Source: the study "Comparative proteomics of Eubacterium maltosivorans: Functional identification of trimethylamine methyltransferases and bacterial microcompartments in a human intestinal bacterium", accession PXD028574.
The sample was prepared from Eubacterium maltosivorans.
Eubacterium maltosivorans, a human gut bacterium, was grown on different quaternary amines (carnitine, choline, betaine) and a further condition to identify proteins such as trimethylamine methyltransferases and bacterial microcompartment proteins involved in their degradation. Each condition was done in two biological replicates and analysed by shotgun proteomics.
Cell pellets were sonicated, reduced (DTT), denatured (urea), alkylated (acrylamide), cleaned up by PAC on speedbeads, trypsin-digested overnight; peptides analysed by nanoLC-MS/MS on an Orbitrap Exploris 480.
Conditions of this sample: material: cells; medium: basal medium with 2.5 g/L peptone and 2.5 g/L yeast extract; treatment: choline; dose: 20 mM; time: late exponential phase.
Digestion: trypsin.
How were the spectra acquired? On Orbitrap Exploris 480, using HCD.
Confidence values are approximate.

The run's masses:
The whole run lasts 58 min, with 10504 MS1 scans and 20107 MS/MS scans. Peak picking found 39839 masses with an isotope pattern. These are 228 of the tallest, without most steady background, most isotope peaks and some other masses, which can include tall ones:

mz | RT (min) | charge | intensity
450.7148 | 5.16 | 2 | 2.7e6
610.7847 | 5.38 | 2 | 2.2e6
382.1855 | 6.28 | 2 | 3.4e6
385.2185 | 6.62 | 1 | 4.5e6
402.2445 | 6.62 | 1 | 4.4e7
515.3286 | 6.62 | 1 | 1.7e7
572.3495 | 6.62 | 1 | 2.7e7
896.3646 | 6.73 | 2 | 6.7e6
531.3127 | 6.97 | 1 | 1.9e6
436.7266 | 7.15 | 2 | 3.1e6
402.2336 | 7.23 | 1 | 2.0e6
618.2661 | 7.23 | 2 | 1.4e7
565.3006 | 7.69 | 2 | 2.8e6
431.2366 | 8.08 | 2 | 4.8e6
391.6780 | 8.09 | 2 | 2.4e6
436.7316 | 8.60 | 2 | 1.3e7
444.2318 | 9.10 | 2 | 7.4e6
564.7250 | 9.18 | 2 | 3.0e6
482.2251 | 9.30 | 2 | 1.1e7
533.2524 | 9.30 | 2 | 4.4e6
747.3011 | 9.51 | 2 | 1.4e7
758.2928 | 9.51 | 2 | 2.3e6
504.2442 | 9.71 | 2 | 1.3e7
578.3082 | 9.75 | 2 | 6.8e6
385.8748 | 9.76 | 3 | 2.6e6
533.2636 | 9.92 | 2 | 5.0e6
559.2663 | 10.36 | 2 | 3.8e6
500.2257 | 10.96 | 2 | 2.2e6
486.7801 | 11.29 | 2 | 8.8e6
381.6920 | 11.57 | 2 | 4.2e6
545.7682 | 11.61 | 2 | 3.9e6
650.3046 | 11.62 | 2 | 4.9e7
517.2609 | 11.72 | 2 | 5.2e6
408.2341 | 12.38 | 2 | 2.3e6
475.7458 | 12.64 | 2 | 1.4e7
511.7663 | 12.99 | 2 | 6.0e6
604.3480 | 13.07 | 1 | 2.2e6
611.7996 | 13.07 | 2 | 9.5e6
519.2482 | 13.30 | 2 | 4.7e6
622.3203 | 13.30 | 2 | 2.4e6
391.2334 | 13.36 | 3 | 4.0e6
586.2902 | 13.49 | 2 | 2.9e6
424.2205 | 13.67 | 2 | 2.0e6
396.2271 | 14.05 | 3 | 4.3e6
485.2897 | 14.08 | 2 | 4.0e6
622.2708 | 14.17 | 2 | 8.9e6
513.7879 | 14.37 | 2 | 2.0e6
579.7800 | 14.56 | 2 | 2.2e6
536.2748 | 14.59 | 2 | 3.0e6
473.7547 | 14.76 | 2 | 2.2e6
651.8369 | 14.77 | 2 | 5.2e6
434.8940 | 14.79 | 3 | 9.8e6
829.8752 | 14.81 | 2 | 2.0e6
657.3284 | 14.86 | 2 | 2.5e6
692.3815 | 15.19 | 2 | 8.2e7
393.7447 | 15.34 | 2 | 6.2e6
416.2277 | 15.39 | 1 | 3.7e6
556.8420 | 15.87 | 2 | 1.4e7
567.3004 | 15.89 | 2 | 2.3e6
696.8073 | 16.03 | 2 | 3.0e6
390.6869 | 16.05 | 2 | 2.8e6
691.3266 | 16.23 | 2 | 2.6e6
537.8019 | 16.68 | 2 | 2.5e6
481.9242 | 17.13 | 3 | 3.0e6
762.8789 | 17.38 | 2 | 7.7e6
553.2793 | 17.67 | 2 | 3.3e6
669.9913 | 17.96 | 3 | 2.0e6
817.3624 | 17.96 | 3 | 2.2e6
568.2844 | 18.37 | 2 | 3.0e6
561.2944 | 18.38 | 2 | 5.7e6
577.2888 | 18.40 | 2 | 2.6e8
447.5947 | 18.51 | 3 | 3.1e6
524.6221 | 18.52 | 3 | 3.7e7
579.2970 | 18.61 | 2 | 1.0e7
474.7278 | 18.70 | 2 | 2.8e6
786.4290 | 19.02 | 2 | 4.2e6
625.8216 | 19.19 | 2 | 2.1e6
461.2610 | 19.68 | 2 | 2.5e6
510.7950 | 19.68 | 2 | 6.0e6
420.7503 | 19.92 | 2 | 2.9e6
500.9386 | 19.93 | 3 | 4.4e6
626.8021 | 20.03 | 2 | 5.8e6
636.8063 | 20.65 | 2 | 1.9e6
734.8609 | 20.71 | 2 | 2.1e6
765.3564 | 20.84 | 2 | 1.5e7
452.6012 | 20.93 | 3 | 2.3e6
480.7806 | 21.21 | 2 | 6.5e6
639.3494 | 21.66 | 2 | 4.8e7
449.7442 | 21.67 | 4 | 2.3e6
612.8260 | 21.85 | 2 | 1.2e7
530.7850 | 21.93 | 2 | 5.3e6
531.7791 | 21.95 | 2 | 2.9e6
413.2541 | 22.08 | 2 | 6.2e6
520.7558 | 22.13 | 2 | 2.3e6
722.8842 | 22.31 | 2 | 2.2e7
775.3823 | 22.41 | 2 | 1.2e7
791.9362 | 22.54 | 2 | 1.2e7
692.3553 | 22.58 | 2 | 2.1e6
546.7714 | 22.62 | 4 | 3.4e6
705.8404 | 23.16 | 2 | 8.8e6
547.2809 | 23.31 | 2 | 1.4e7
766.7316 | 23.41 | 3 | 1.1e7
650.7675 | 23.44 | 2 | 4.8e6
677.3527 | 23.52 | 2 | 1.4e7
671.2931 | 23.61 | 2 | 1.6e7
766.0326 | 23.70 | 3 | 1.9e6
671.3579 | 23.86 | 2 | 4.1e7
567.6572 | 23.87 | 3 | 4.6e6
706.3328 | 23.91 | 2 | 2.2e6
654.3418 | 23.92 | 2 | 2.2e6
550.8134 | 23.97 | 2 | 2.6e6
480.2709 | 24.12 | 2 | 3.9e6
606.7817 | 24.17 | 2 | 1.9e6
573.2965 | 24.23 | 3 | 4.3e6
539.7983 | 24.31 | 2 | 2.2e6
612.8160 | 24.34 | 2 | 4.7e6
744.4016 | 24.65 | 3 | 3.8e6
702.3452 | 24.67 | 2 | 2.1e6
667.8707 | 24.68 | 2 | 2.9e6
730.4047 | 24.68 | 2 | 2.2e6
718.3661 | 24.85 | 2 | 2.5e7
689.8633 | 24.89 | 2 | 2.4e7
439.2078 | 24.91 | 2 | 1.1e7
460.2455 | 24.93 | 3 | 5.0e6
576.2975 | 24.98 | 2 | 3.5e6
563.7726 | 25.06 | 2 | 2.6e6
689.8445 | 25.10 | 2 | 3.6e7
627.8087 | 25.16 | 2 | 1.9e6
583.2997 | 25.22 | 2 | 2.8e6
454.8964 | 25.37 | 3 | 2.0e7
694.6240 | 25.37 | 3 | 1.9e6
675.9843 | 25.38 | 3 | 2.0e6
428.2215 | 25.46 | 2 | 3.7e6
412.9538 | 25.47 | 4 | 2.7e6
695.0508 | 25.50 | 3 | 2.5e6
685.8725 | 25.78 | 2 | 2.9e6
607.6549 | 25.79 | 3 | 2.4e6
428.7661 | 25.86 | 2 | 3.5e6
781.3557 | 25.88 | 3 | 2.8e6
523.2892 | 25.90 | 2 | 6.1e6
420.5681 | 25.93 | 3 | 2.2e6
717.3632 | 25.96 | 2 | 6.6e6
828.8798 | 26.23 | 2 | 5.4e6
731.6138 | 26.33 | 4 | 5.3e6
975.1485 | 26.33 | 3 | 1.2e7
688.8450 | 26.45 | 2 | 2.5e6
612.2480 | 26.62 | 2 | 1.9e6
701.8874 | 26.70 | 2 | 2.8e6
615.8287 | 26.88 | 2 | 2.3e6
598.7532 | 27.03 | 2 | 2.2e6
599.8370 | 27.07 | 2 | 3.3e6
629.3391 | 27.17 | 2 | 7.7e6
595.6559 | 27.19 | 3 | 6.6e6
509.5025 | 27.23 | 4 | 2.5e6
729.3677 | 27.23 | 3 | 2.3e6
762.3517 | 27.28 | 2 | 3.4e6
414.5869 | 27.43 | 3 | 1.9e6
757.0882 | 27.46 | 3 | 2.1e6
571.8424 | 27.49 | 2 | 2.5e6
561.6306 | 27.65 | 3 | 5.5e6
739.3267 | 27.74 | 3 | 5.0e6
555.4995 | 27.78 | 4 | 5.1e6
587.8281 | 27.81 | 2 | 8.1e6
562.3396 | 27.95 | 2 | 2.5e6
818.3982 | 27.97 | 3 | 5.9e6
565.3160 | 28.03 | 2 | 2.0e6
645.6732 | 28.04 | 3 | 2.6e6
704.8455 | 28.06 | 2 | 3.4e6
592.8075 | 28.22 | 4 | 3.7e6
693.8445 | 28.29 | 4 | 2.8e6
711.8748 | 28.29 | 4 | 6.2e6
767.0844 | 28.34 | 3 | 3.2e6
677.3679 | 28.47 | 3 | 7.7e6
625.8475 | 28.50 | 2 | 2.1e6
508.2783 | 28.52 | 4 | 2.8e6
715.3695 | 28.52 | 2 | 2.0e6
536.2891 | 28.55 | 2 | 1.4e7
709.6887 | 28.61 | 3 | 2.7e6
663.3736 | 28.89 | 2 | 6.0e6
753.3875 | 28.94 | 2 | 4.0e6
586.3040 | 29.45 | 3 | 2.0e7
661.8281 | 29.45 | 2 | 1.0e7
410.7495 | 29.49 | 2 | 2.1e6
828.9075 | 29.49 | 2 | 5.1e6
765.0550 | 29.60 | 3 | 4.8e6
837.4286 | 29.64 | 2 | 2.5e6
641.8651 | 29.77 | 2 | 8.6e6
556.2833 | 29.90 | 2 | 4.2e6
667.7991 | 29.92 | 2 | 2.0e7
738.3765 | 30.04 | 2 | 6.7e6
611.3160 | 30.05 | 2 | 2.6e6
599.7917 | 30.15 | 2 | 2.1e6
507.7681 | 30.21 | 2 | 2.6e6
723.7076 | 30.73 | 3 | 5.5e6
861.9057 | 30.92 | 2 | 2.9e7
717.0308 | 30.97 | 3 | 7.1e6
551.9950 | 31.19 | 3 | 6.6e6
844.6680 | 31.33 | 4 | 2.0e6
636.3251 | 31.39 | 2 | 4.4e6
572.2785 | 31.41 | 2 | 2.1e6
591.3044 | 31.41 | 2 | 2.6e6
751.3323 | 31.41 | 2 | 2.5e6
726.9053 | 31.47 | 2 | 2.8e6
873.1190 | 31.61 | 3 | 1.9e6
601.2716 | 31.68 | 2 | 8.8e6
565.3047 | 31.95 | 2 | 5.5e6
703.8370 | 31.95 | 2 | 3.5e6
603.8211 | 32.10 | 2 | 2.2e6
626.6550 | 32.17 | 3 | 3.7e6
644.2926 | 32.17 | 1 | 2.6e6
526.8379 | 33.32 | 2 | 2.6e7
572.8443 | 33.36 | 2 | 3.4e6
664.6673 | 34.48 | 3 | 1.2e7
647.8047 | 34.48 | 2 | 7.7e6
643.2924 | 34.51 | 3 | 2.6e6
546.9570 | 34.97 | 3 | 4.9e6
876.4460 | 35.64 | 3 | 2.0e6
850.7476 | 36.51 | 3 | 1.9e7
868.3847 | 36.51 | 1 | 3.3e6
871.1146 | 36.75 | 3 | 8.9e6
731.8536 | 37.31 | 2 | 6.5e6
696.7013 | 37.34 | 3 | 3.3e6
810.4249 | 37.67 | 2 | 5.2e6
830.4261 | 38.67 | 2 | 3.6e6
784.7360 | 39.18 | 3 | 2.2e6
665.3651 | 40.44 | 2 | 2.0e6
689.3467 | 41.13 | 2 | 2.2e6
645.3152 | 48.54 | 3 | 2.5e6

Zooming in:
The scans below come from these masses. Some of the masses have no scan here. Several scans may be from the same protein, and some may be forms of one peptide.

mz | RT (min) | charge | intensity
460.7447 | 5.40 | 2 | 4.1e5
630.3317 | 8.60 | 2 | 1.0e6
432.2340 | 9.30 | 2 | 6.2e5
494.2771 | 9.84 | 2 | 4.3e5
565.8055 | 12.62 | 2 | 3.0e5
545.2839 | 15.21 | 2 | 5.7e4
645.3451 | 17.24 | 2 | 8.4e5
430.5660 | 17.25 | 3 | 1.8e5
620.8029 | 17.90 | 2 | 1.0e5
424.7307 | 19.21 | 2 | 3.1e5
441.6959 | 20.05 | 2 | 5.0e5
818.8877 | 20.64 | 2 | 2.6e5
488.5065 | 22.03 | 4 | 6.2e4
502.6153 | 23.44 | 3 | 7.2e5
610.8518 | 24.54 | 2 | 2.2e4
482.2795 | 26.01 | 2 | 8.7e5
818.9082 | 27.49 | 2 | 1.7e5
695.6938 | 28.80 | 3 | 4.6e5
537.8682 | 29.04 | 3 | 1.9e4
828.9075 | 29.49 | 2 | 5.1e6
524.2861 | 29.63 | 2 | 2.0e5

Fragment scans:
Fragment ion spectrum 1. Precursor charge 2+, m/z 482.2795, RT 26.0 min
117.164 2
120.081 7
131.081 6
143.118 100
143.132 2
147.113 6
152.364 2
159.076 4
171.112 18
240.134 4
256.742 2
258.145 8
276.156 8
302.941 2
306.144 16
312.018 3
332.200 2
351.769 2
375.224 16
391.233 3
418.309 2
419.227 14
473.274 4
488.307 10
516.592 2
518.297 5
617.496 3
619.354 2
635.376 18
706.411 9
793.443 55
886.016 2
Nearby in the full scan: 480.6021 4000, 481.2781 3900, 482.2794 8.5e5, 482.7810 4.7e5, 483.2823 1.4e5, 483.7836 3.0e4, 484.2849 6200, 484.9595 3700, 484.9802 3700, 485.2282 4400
What it could be:
* GISAFIVEK | secure, 99%
From: Acyl-CoA dehydrogenase (CPZ25_015210, A0A4P9CAK9)
Peak identities: 147.113 is y1, 276.156 is y2, 375.224 is y3, 488.307 is y4, 635.376 is y5, 706.411 is y6, 793.443 is y7, 171.112 is b2, 258.145 is b3, 240.134 is b3-H2O, 143.118 is a2, 473.274 is p-H2O++, 131.081 is int(SA-CO), 159.076 is int(SA), 306.144 is int(SAF), 419.227 is int(ISAF), 120.081 is Imm-F

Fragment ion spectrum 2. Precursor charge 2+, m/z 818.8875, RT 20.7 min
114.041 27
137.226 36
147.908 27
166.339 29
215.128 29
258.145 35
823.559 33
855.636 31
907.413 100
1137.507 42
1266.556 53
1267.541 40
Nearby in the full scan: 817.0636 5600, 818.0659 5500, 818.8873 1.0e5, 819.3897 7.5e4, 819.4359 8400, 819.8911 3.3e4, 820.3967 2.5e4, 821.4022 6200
What it could be:
* VASIEETPDDAFSQK | probable, 90%
From: PTS glucose transporter subunit IIA (CPZ25_020425, A0A4P9CF28)
Peak identities: 907.413 is y8, 1137.507 is y10, 1266.556 is y11, 258.145 is b3

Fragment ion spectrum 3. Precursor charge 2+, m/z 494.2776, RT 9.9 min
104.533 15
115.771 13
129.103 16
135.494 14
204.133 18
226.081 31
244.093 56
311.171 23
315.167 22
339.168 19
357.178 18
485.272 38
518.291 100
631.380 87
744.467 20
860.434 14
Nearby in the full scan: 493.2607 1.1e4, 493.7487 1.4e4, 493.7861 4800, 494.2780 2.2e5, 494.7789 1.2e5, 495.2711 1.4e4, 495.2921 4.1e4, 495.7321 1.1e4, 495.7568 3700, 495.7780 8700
What it could be:
* ENLLGKEGK | secure, 99%
From: Acyl-CoA dehydrogenase (CPZ25_015210, A0A4P9CAK9)
Peak identities: 204.133 is y2, 518.291 is y5, 631.380 is y6, 744.467 is y7, 244.093 is b2, 357.178 is b3, 129.103 is y1-H2O, 315.167 is y3-H2O, 226.081 is b2-H2O, 339.168 is b3-H2O, 485.272 is p-H2O++

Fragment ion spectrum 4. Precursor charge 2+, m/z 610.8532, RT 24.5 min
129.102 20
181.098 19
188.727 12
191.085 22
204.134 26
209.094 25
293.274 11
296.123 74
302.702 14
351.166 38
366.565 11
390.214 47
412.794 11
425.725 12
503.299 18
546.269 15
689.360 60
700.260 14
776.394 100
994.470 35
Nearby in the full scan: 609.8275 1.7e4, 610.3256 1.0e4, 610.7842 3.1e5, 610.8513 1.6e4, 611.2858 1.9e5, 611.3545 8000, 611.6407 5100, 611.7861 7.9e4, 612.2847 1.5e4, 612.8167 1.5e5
What it could be: unknown
Part of the spectrum fits: EPSMSGELWGK/2 at m/z 610.78, with 204.134 is y2, 390.214 is y3, 503.299 is y4, 689.360 is y6, 776.394 is y7, 994.470 is y9

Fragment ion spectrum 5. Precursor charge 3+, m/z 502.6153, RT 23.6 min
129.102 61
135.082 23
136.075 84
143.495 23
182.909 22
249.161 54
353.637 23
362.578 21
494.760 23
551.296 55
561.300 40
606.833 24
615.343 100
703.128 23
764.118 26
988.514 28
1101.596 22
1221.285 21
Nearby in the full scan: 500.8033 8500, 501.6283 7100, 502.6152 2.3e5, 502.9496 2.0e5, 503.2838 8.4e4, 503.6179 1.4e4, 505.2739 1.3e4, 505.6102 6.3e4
What it could be:
* YLKLAENIEKER | probable, 90%
From: Rubrerythrin family protein (CPZ25_011190, A0A4P9C8N2)
Peak identities: 561.300 is y4, 988.514 is y8, 494.760 is y8++, 1101.596 is y9, 551.296 is y9++, 615.343 is y10++, 606.833 is y10-NH3++, 249.161 is a2, 136.075 is Imm-Y

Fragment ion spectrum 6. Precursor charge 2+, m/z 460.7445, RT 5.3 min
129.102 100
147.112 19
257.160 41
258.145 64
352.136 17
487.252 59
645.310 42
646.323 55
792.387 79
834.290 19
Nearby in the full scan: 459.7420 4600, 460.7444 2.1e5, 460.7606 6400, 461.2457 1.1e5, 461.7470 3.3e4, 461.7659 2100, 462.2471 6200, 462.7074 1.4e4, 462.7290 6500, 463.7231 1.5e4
What it could be:
* KFGTPDQK | secure, 99%
From: Acyl-CoA dehydrogenase (CPZ25_015210, A0A4P9CAK9)
Peak identities: 147.112 is y1, 487.252 is y4, 645.310 is y6, 792.387 is y7, 646.323 is b6, 129.102 is y1-H2O, 257.160 is y2-H2O, 258.145 is y2-NH3

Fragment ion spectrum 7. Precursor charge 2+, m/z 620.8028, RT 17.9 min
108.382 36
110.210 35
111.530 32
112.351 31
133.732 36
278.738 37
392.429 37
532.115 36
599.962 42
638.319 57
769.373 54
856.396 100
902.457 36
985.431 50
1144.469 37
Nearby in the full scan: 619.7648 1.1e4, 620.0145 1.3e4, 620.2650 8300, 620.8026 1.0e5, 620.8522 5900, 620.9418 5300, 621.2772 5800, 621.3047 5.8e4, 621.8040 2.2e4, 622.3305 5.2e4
What it could be:
* AALESMAYQTR | probable, 90%
From: Glycerol kinase (glpK, A0A4P9CCW8)
Peak identities: 638.319 is y5, 769.373 is y6, 856.396 is y7, 985.431 is y8

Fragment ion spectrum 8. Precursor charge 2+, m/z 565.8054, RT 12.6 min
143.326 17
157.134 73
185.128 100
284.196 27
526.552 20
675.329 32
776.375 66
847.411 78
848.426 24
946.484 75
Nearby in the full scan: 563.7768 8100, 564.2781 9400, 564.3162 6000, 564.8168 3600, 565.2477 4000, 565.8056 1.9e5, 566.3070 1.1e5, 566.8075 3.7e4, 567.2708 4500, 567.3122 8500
What it could be:
* ALVATDGDIQK | probable, 90%
From: Elongation factor Ts (tsf, A0A2A5TA19)
Peak identities: 675.329 is y6, 776.375 is y7, 847.411 is y8, 946.484 is y9, 185.128 is b2, 284.196 is b3, 157.134 is a2

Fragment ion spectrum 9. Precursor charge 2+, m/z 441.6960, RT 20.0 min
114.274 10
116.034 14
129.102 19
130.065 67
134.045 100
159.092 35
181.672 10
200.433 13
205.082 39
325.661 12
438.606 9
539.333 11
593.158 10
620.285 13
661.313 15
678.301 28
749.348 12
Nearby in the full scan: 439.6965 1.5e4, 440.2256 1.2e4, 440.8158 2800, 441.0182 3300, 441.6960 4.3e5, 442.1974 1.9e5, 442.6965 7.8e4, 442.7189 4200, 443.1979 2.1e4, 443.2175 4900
What it could be:
* KMMTWAD | probable, 85%
* something else | outside chance, 15%
From: Ketol-acid reductoisomerase (NADP(+)) (ilvC, A0A4P9C686)
Peak identities: 134.045 is y1, 205.082 is y2, 678.301 is b5, 749.348 is b6, 116.034 is y1-H2O, 159.092 is Imm-W

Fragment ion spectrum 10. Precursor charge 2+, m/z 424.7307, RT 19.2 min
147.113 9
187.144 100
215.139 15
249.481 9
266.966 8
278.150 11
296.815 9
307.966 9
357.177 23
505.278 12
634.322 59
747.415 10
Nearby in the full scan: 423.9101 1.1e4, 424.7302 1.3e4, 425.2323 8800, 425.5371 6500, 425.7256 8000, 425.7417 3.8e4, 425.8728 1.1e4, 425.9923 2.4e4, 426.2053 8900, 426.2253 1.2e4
What it could be:
* TLENLMK | secure, 99%
From: Rubrerythrin family protein (CPZ25_011190, A0A4P9C8N2)
Peak identities: 147.113 is y1, 278.150 is y2, 505.278 is y4, 634.322 is y5, 747.415 is y6, 215.139 is b2, 187.144 is a2, 357.177 is int(LEN)

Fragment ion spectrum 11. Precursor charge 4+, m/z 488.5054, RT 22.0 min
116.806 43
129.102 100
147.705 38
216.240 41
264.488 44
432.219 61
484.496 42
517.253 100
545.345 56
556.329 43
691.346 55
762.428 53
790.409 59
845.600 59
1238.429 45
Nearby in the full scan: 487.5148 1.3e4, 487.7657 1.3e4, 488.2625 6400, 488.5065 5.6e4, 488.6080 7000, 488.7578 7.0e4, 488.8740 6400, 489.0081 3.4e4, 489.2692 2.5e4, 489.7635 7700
What it could be:
* RLEEYVKPDFNKEQR | probable, 90%
From: Trimethylamine methyltransferase (CPZ25_006305, A0A4P9C6L3)
Peak identities: 432.219 is y3, 517.253 is y8++, 691.346 is b5, 790.409 is b6

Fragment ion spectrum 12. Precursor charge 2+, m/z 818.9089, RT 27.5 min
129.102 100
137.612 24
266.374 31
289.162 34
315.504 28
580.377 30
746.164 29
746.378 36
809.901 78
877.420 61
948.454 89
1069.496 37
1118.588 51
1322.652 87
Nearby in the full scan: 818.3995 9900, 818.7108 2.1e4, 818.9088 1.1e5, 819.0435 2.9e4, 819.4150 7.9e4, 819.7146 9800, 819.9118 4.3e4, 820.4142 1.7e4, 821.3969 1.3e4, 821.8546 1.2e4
What it could be:
* EGKGFGIAMQTLDGGR | probable, 90%
From: Acyl-CoA dehydrogenase (CPZ25_015210, A0A4P9CAK9)
Peak identities: 289.162 is y3, 746.378 is y7, 877.420 is y8, 948.454 is y9, 1322.652 is y13, 809.901 is p-H2O++

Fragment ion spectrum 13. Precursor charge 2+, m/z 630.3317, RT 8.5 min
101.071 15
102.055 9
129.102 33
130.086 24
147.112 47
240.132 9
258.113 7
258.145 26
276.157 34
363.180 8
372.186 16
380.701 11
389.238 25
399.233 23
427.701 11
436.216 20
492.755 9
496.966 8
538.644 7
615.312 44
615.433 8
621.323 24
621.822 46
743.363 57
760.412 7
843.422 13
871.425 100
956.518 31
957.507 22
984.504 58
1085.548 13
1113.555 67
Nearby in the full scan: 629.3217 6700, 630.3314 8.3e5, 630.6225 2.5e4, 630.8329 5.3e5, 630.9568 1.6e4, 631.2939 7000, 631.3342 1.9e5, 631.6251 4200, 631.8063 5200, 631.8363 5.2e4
What it could be:
* RIESEQQLEK | secure, 99%
From: Ketol-acid reductoisomerase (NADP(+)) (ilvC, A0A4P9C686)
Peak identities: 147.112 is y1, 276.157 is y2, 389.238 is y3, 399.233 is b3, 615.312 is b5, 743.363 is b6, 372.186 is b6++, 871.425 is b7, 436.216 is b7++, 984.504 is b8, 492.755 is b8++, 1113.555 is b9, 129.102 is y1-H2O, 130.086 is y1-NH3, 258.145 is y2-H2O, 843.422 is y7-H2O, 1085.548 is y9-H2O, 363.180 is b6-H2O++, 427.701 is b7-NH3++, 956.518 is a8, 621.323 is p-H2O++, 621.822 is p-NH3++, 101.071 is Imm-Q, 102.055 is Imm-E

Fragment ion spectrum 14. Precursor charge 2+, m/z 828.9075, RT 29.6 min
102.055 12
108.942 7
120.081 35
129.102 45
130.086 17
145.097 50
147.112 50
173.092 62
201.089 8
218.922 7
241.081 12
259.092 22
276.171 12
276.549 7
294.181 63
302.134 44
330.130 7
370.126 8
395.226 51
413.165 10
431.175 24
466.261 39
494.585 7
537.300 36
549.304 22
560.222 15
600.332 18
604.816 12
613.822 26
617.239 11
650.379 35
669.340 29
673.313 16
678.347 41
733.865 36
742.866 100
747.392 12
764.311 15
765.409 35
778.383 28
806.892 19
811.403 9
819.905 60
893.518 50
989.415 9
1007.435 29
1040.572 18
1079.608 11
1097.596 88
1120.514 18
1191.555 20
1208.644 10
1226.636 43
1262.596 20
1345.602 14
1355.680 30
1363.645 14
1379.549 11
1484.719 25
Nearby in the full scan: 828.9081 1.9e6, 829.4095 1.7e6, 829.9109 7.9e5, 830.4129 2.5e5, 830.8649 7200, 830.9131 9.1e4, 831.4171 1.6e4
What it could be:
* TAEEEGFKDIAATFK | secure, 99%
From: Rubrerythrin family protein (CPZ25_011190, A0A4P9C8N2)
Peak identities: 147.112 is y1, 294.181 is y2, 395.226 is y3, 466.261 is y4, 537.300 is y5, 650.379 is y6, 765.409 is y7, 893.518 is y8, 1040.572 is y9, 1097.596 is y10, 549.304 is y10++, 1226.636 is y11, 613.822 is y11++, 1355.680 is y12, 678.347 is y12++, 1484.719 is y13, 742.866 is y13++, 778.383 is y14++, 173.092 is b2, 302.134 is b3, 431.175 is b4, 560.222 is b5, 617.239 is b6, 764.311 is b7, 1007.435 is b9, 1120.514 is b10, 1191.555 is b11, 1262.596 is b12, 1363.645 is b13, 129.102 is y1-H2O, 130.086 is y1-NH3, 276.171 is y2-H2O, 747.392 is y7-H2O, 1208.644 is y11-H2O, 604.816 is y11-H2O++, 669.340 is y12-H2O++, 733.865 is y13-H2O++, 413.165 is b4-H2O, 989.415 is b9-H2O, 1345.602 is b13-H2O, 673.313 is b13-H2O++, 145.097 is a2, 819.905 is p-H2O++, 201.089 is int(AE), 241.081 is int(EE-H2O), 259.092 is int(EE), 330.130 is int(AEE), 102.055 is Imm-E, 120.081 is Imm-F

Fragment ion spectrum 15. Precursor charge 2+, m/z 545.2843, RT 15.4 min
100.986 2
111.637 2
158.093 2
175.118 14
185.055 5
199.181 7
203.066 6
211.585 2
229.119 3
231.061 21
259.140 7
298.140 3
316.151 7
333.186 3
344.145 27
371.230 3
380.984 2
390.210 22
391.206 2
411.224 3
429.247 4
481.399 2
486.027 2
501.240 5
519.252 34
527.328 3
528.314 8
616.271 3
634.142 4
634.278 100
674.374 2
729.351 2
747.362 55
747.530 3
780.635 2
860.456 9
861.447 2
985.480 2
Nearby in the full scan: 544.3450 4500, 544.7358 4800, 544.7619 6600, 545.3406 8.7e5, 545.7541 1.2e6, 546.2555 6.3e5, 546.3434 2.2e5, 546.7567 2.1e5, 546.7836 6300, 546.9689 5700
What it could be:
* TAQKAAENTR | uncertain, 55%
* something else | uncertain, 45%
From: CHAP domain-containing protein (CPZ25_002495, A0A4P9C4J2), if the peptide is right
Peak identities: 175.118 is y1, 390.210 is y3, 519.252 is y4, 429.247 is b4, 158.093 is y1-NH3, 259.140 is y2-NH3, 501.240 is y4-H2O
Another precursor seems to contribute: DDLLDEGSAR/2 at m/z 545.75, with 231.061 is b2, 333.186 is y3, 344.145 is b3, 634.278 is y6, 747.362 is y7

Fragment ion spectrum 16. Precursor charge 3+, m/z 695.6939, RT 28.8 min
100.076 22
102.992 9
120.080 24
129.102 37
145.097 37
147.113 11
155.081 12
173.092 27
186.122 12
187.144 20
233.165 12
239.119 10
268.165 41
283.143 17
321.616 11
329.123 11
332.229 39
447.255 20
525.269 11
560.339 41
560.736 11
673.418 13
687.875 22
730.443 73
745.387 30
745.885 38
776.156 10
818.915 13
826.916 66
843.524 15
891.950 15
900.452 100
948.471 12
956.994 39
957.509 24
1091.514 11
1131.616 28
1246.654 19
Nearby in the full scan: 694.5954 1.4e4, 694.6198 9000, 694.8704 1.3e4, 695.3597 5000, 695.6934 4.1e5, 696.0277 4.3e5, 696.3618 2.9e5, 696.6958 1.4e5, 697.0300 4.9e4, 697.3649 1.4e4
What it could be:
* ATLFYDKDC[Propionamide]NLGLLDGKK | favoured, 75%
* something else | outside chance, 25%
From: Ketol-acid reductoisomerase (NADP(+)) (ilvC, A0A4P9C686), if the peptide is right
Peak identities: 147.113 is y1, 332.229 is y3, 447.255 is y4, 560.339 is y5, 673.418 is y6, 730.443 is y7, 843.524 is y8, 1131.616 is y10, 1246.654 is y11, 687.875 is y12++, 745.387 is y13++, 826.916 is y14++, 900.452 is y15++, 956.994 is y16++, 173.092 is b2, 129.102 is y1-H2O, 948.471 is y16-NH3++, 155.081 is b2-H2O, 268.165 is b3-H2O, 145.097 is a2, 186.122 is int(GK), 525.269 is int(TLFY), 120.080 is Imm-F, 745.885 is y13++ 13C

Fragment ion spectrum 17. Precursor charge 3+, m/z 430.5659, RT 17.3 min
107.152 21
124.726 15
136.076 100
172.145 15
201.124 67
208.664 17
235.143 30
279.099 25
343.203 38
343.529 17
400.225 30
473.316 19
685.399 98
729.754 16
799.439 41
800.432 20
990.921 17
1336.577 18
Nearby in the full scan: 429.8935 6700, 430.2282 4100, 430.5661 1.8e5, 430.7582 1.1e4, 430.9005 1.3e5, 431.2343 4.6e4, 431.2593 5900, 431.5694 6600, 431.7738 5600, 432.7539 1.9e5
What it could be:
* VYDINPDAVKR | probable, 90%
From: Glu/Leu/Phe/Val dehydrogenase (CPZ25_019405, A0A4P9CF56)
Peak identities: 473.316 is y4, 685.399 is y6, 343.203 is y6++, 799.439 is y7, 400.225 is y7++, 235.143 is a2, 279.099 is int(YD), 136.076 is Imm-Y

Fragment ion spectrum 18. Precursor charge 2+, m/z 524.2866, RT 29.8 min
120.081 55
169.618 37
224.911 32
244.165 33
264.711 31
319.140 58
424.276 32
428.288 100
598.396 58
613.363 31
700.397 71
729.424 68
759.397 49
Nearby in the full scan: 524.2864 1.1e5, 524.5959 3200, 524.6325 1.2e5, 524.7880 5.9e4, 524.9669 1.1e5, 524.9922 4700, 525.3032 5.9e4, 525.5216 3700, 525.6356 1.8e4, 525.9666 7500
What it could be:
* NGFMGIPIAK | probable, 90%
From: Acyl-CoA dehydrogenase (CPZ25_015210, A0A4P9CAK9)
Peak identities: 428.288 is y4, 598.396 is y6, 729.424 is y7, 319.140 is b3, 120.081 is Imm-F

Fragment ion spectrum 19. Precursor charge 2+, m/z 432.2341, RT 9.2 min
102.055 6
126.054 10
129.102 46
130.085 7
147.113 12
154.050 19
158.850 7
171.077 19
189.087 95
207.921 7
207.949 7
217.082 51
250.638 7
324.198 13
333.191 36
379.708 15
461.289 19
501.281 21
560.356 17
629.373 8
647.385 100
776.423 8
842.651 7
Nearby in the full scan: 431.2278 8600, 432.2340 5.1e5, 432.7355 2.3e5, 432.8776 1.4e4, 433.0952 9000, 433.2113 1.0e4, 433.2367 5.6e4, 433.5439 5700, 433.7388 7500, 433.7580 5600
What it could be:
* SESVKWK | secure, 99%
From: Rubrerythrin family protein (CPZ25_011190, A0A4P9C8N2)
Peak identities: 147.113 is y1, 333.191 is y2, 461.289 is y3, 560.356 is y4, 647.385 is y5, 324.198 is y5++, 776.423 is y6, 217.082 is b2, 129.102 is y1-H2O, 130.085 is y1-NH3, 629.373 is y5-H2O, 379.708 is y6-H2O++, 189.087 is a2, 501.281 is int(SVKW), 102.055 is Imm-E

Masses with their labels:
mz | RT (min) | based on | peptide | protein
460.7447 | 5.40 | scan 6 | KFGTPDQK | Acyl-CoA dehydrogenase (A0A4P9CAK9)
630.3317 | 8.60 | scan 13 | RIESEQQLEK | ilvC
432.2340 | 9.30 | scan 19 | SESVKWK | Rubrerythrin family protein (A0A4P9C8N2)
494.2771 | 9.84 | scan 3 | ENLLGKEGK | Acyl-CoA dehydrogenase (A0A4P9CAK9)
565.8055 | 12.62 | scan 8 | ALVATDGDIQK | tsf
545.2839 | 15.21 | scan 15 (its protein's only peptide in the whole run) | TAQKAAENTR (uncertain) | CHAP domain-containing protein (A0A4P9C4J2), if the peptide is right (rests on one peptide)
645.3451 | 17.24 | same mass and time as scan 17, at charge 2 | VYDINPDAVKR | Glu/Leu/Phe/Val dehydrogenase (A0A4P9CF56)
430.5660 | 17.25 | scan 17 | VYDINPDAVKR | Glu/Leu/Phe/Val dehydrogenase (A0A4P9CF56)
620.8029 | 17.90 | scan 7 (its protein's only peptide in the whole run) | AALESMAYQTR | glpK (rests on one peptide)
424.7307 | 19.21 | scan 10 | TLENLMK | Rubrerythrin family protein (A0A4P9C8N2)
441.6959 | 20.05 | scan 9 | KMMTWAD | ilvC
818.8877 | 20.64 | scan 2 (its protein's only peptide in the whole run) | VASIEETPDDAFSQK | PTS glucose transporter subunit IIA (A0A4P9CF28) (rests on one peptide)
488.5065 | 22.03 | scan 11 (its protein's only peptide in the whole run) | RLEEYVKPDFNKEQR | Trimethylamine methyltransferase (A0A4P9C6L3) (rests on one peptide)
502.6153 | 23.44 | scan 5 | YLKLAENIEKER | Rubrerythrin family protein (A0A4P9C8N2)
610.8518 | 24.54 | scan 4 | no label | -
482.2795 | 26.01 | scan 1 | GISAFIVEK | Acyl-CoA dehydrogenase (A0A4P9CAK9)
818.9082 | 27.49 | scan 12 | EGKGFGIAMQTLDGGR | Acyl-CoA dehydrogenase (A0A4P9CAK9)
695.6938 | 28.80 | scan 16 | ATLFYDKDC[Propionamide]NLGLLDGKK (uncertain) | ilvC, if the peptide is right
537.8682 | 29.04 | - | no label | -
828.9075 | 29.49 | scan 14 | TAEEEGFKDIAATFK | Rubrerythrin family protein (A0A4P9C8N2)
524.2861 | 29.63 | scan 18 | NGFMGIPIAK | Acyl-CoA dehydrogenase (A0A4P9CAK9)

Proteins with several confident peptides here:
- Scans 1, 3, 6, 12 and 18: 5 peptides of Acyl-CoA dehydrogenase (CPZ25_015210, A0A4P9CAK9). These scans cover residues 48-57, 100-107, 180-188 and 222-243 of its 379 residues.
- Scans 5, 10, 14 and 19: 4 peptides of Rubrerythrin family protein (CPZ25_011190, A0A4P9C8N2). These scans cover residues 9-15, 116-130, 143-154 and 159-165 of its 199 residues.
- Scans 9 and 13: 2 peptides of Ketol-acid reductoisomerase (NADP(+)) (ilvC, A0A4P9C686). These scans cover residues 307-316 and 323-329 of its 329 residues. Scan 16 may belong here too.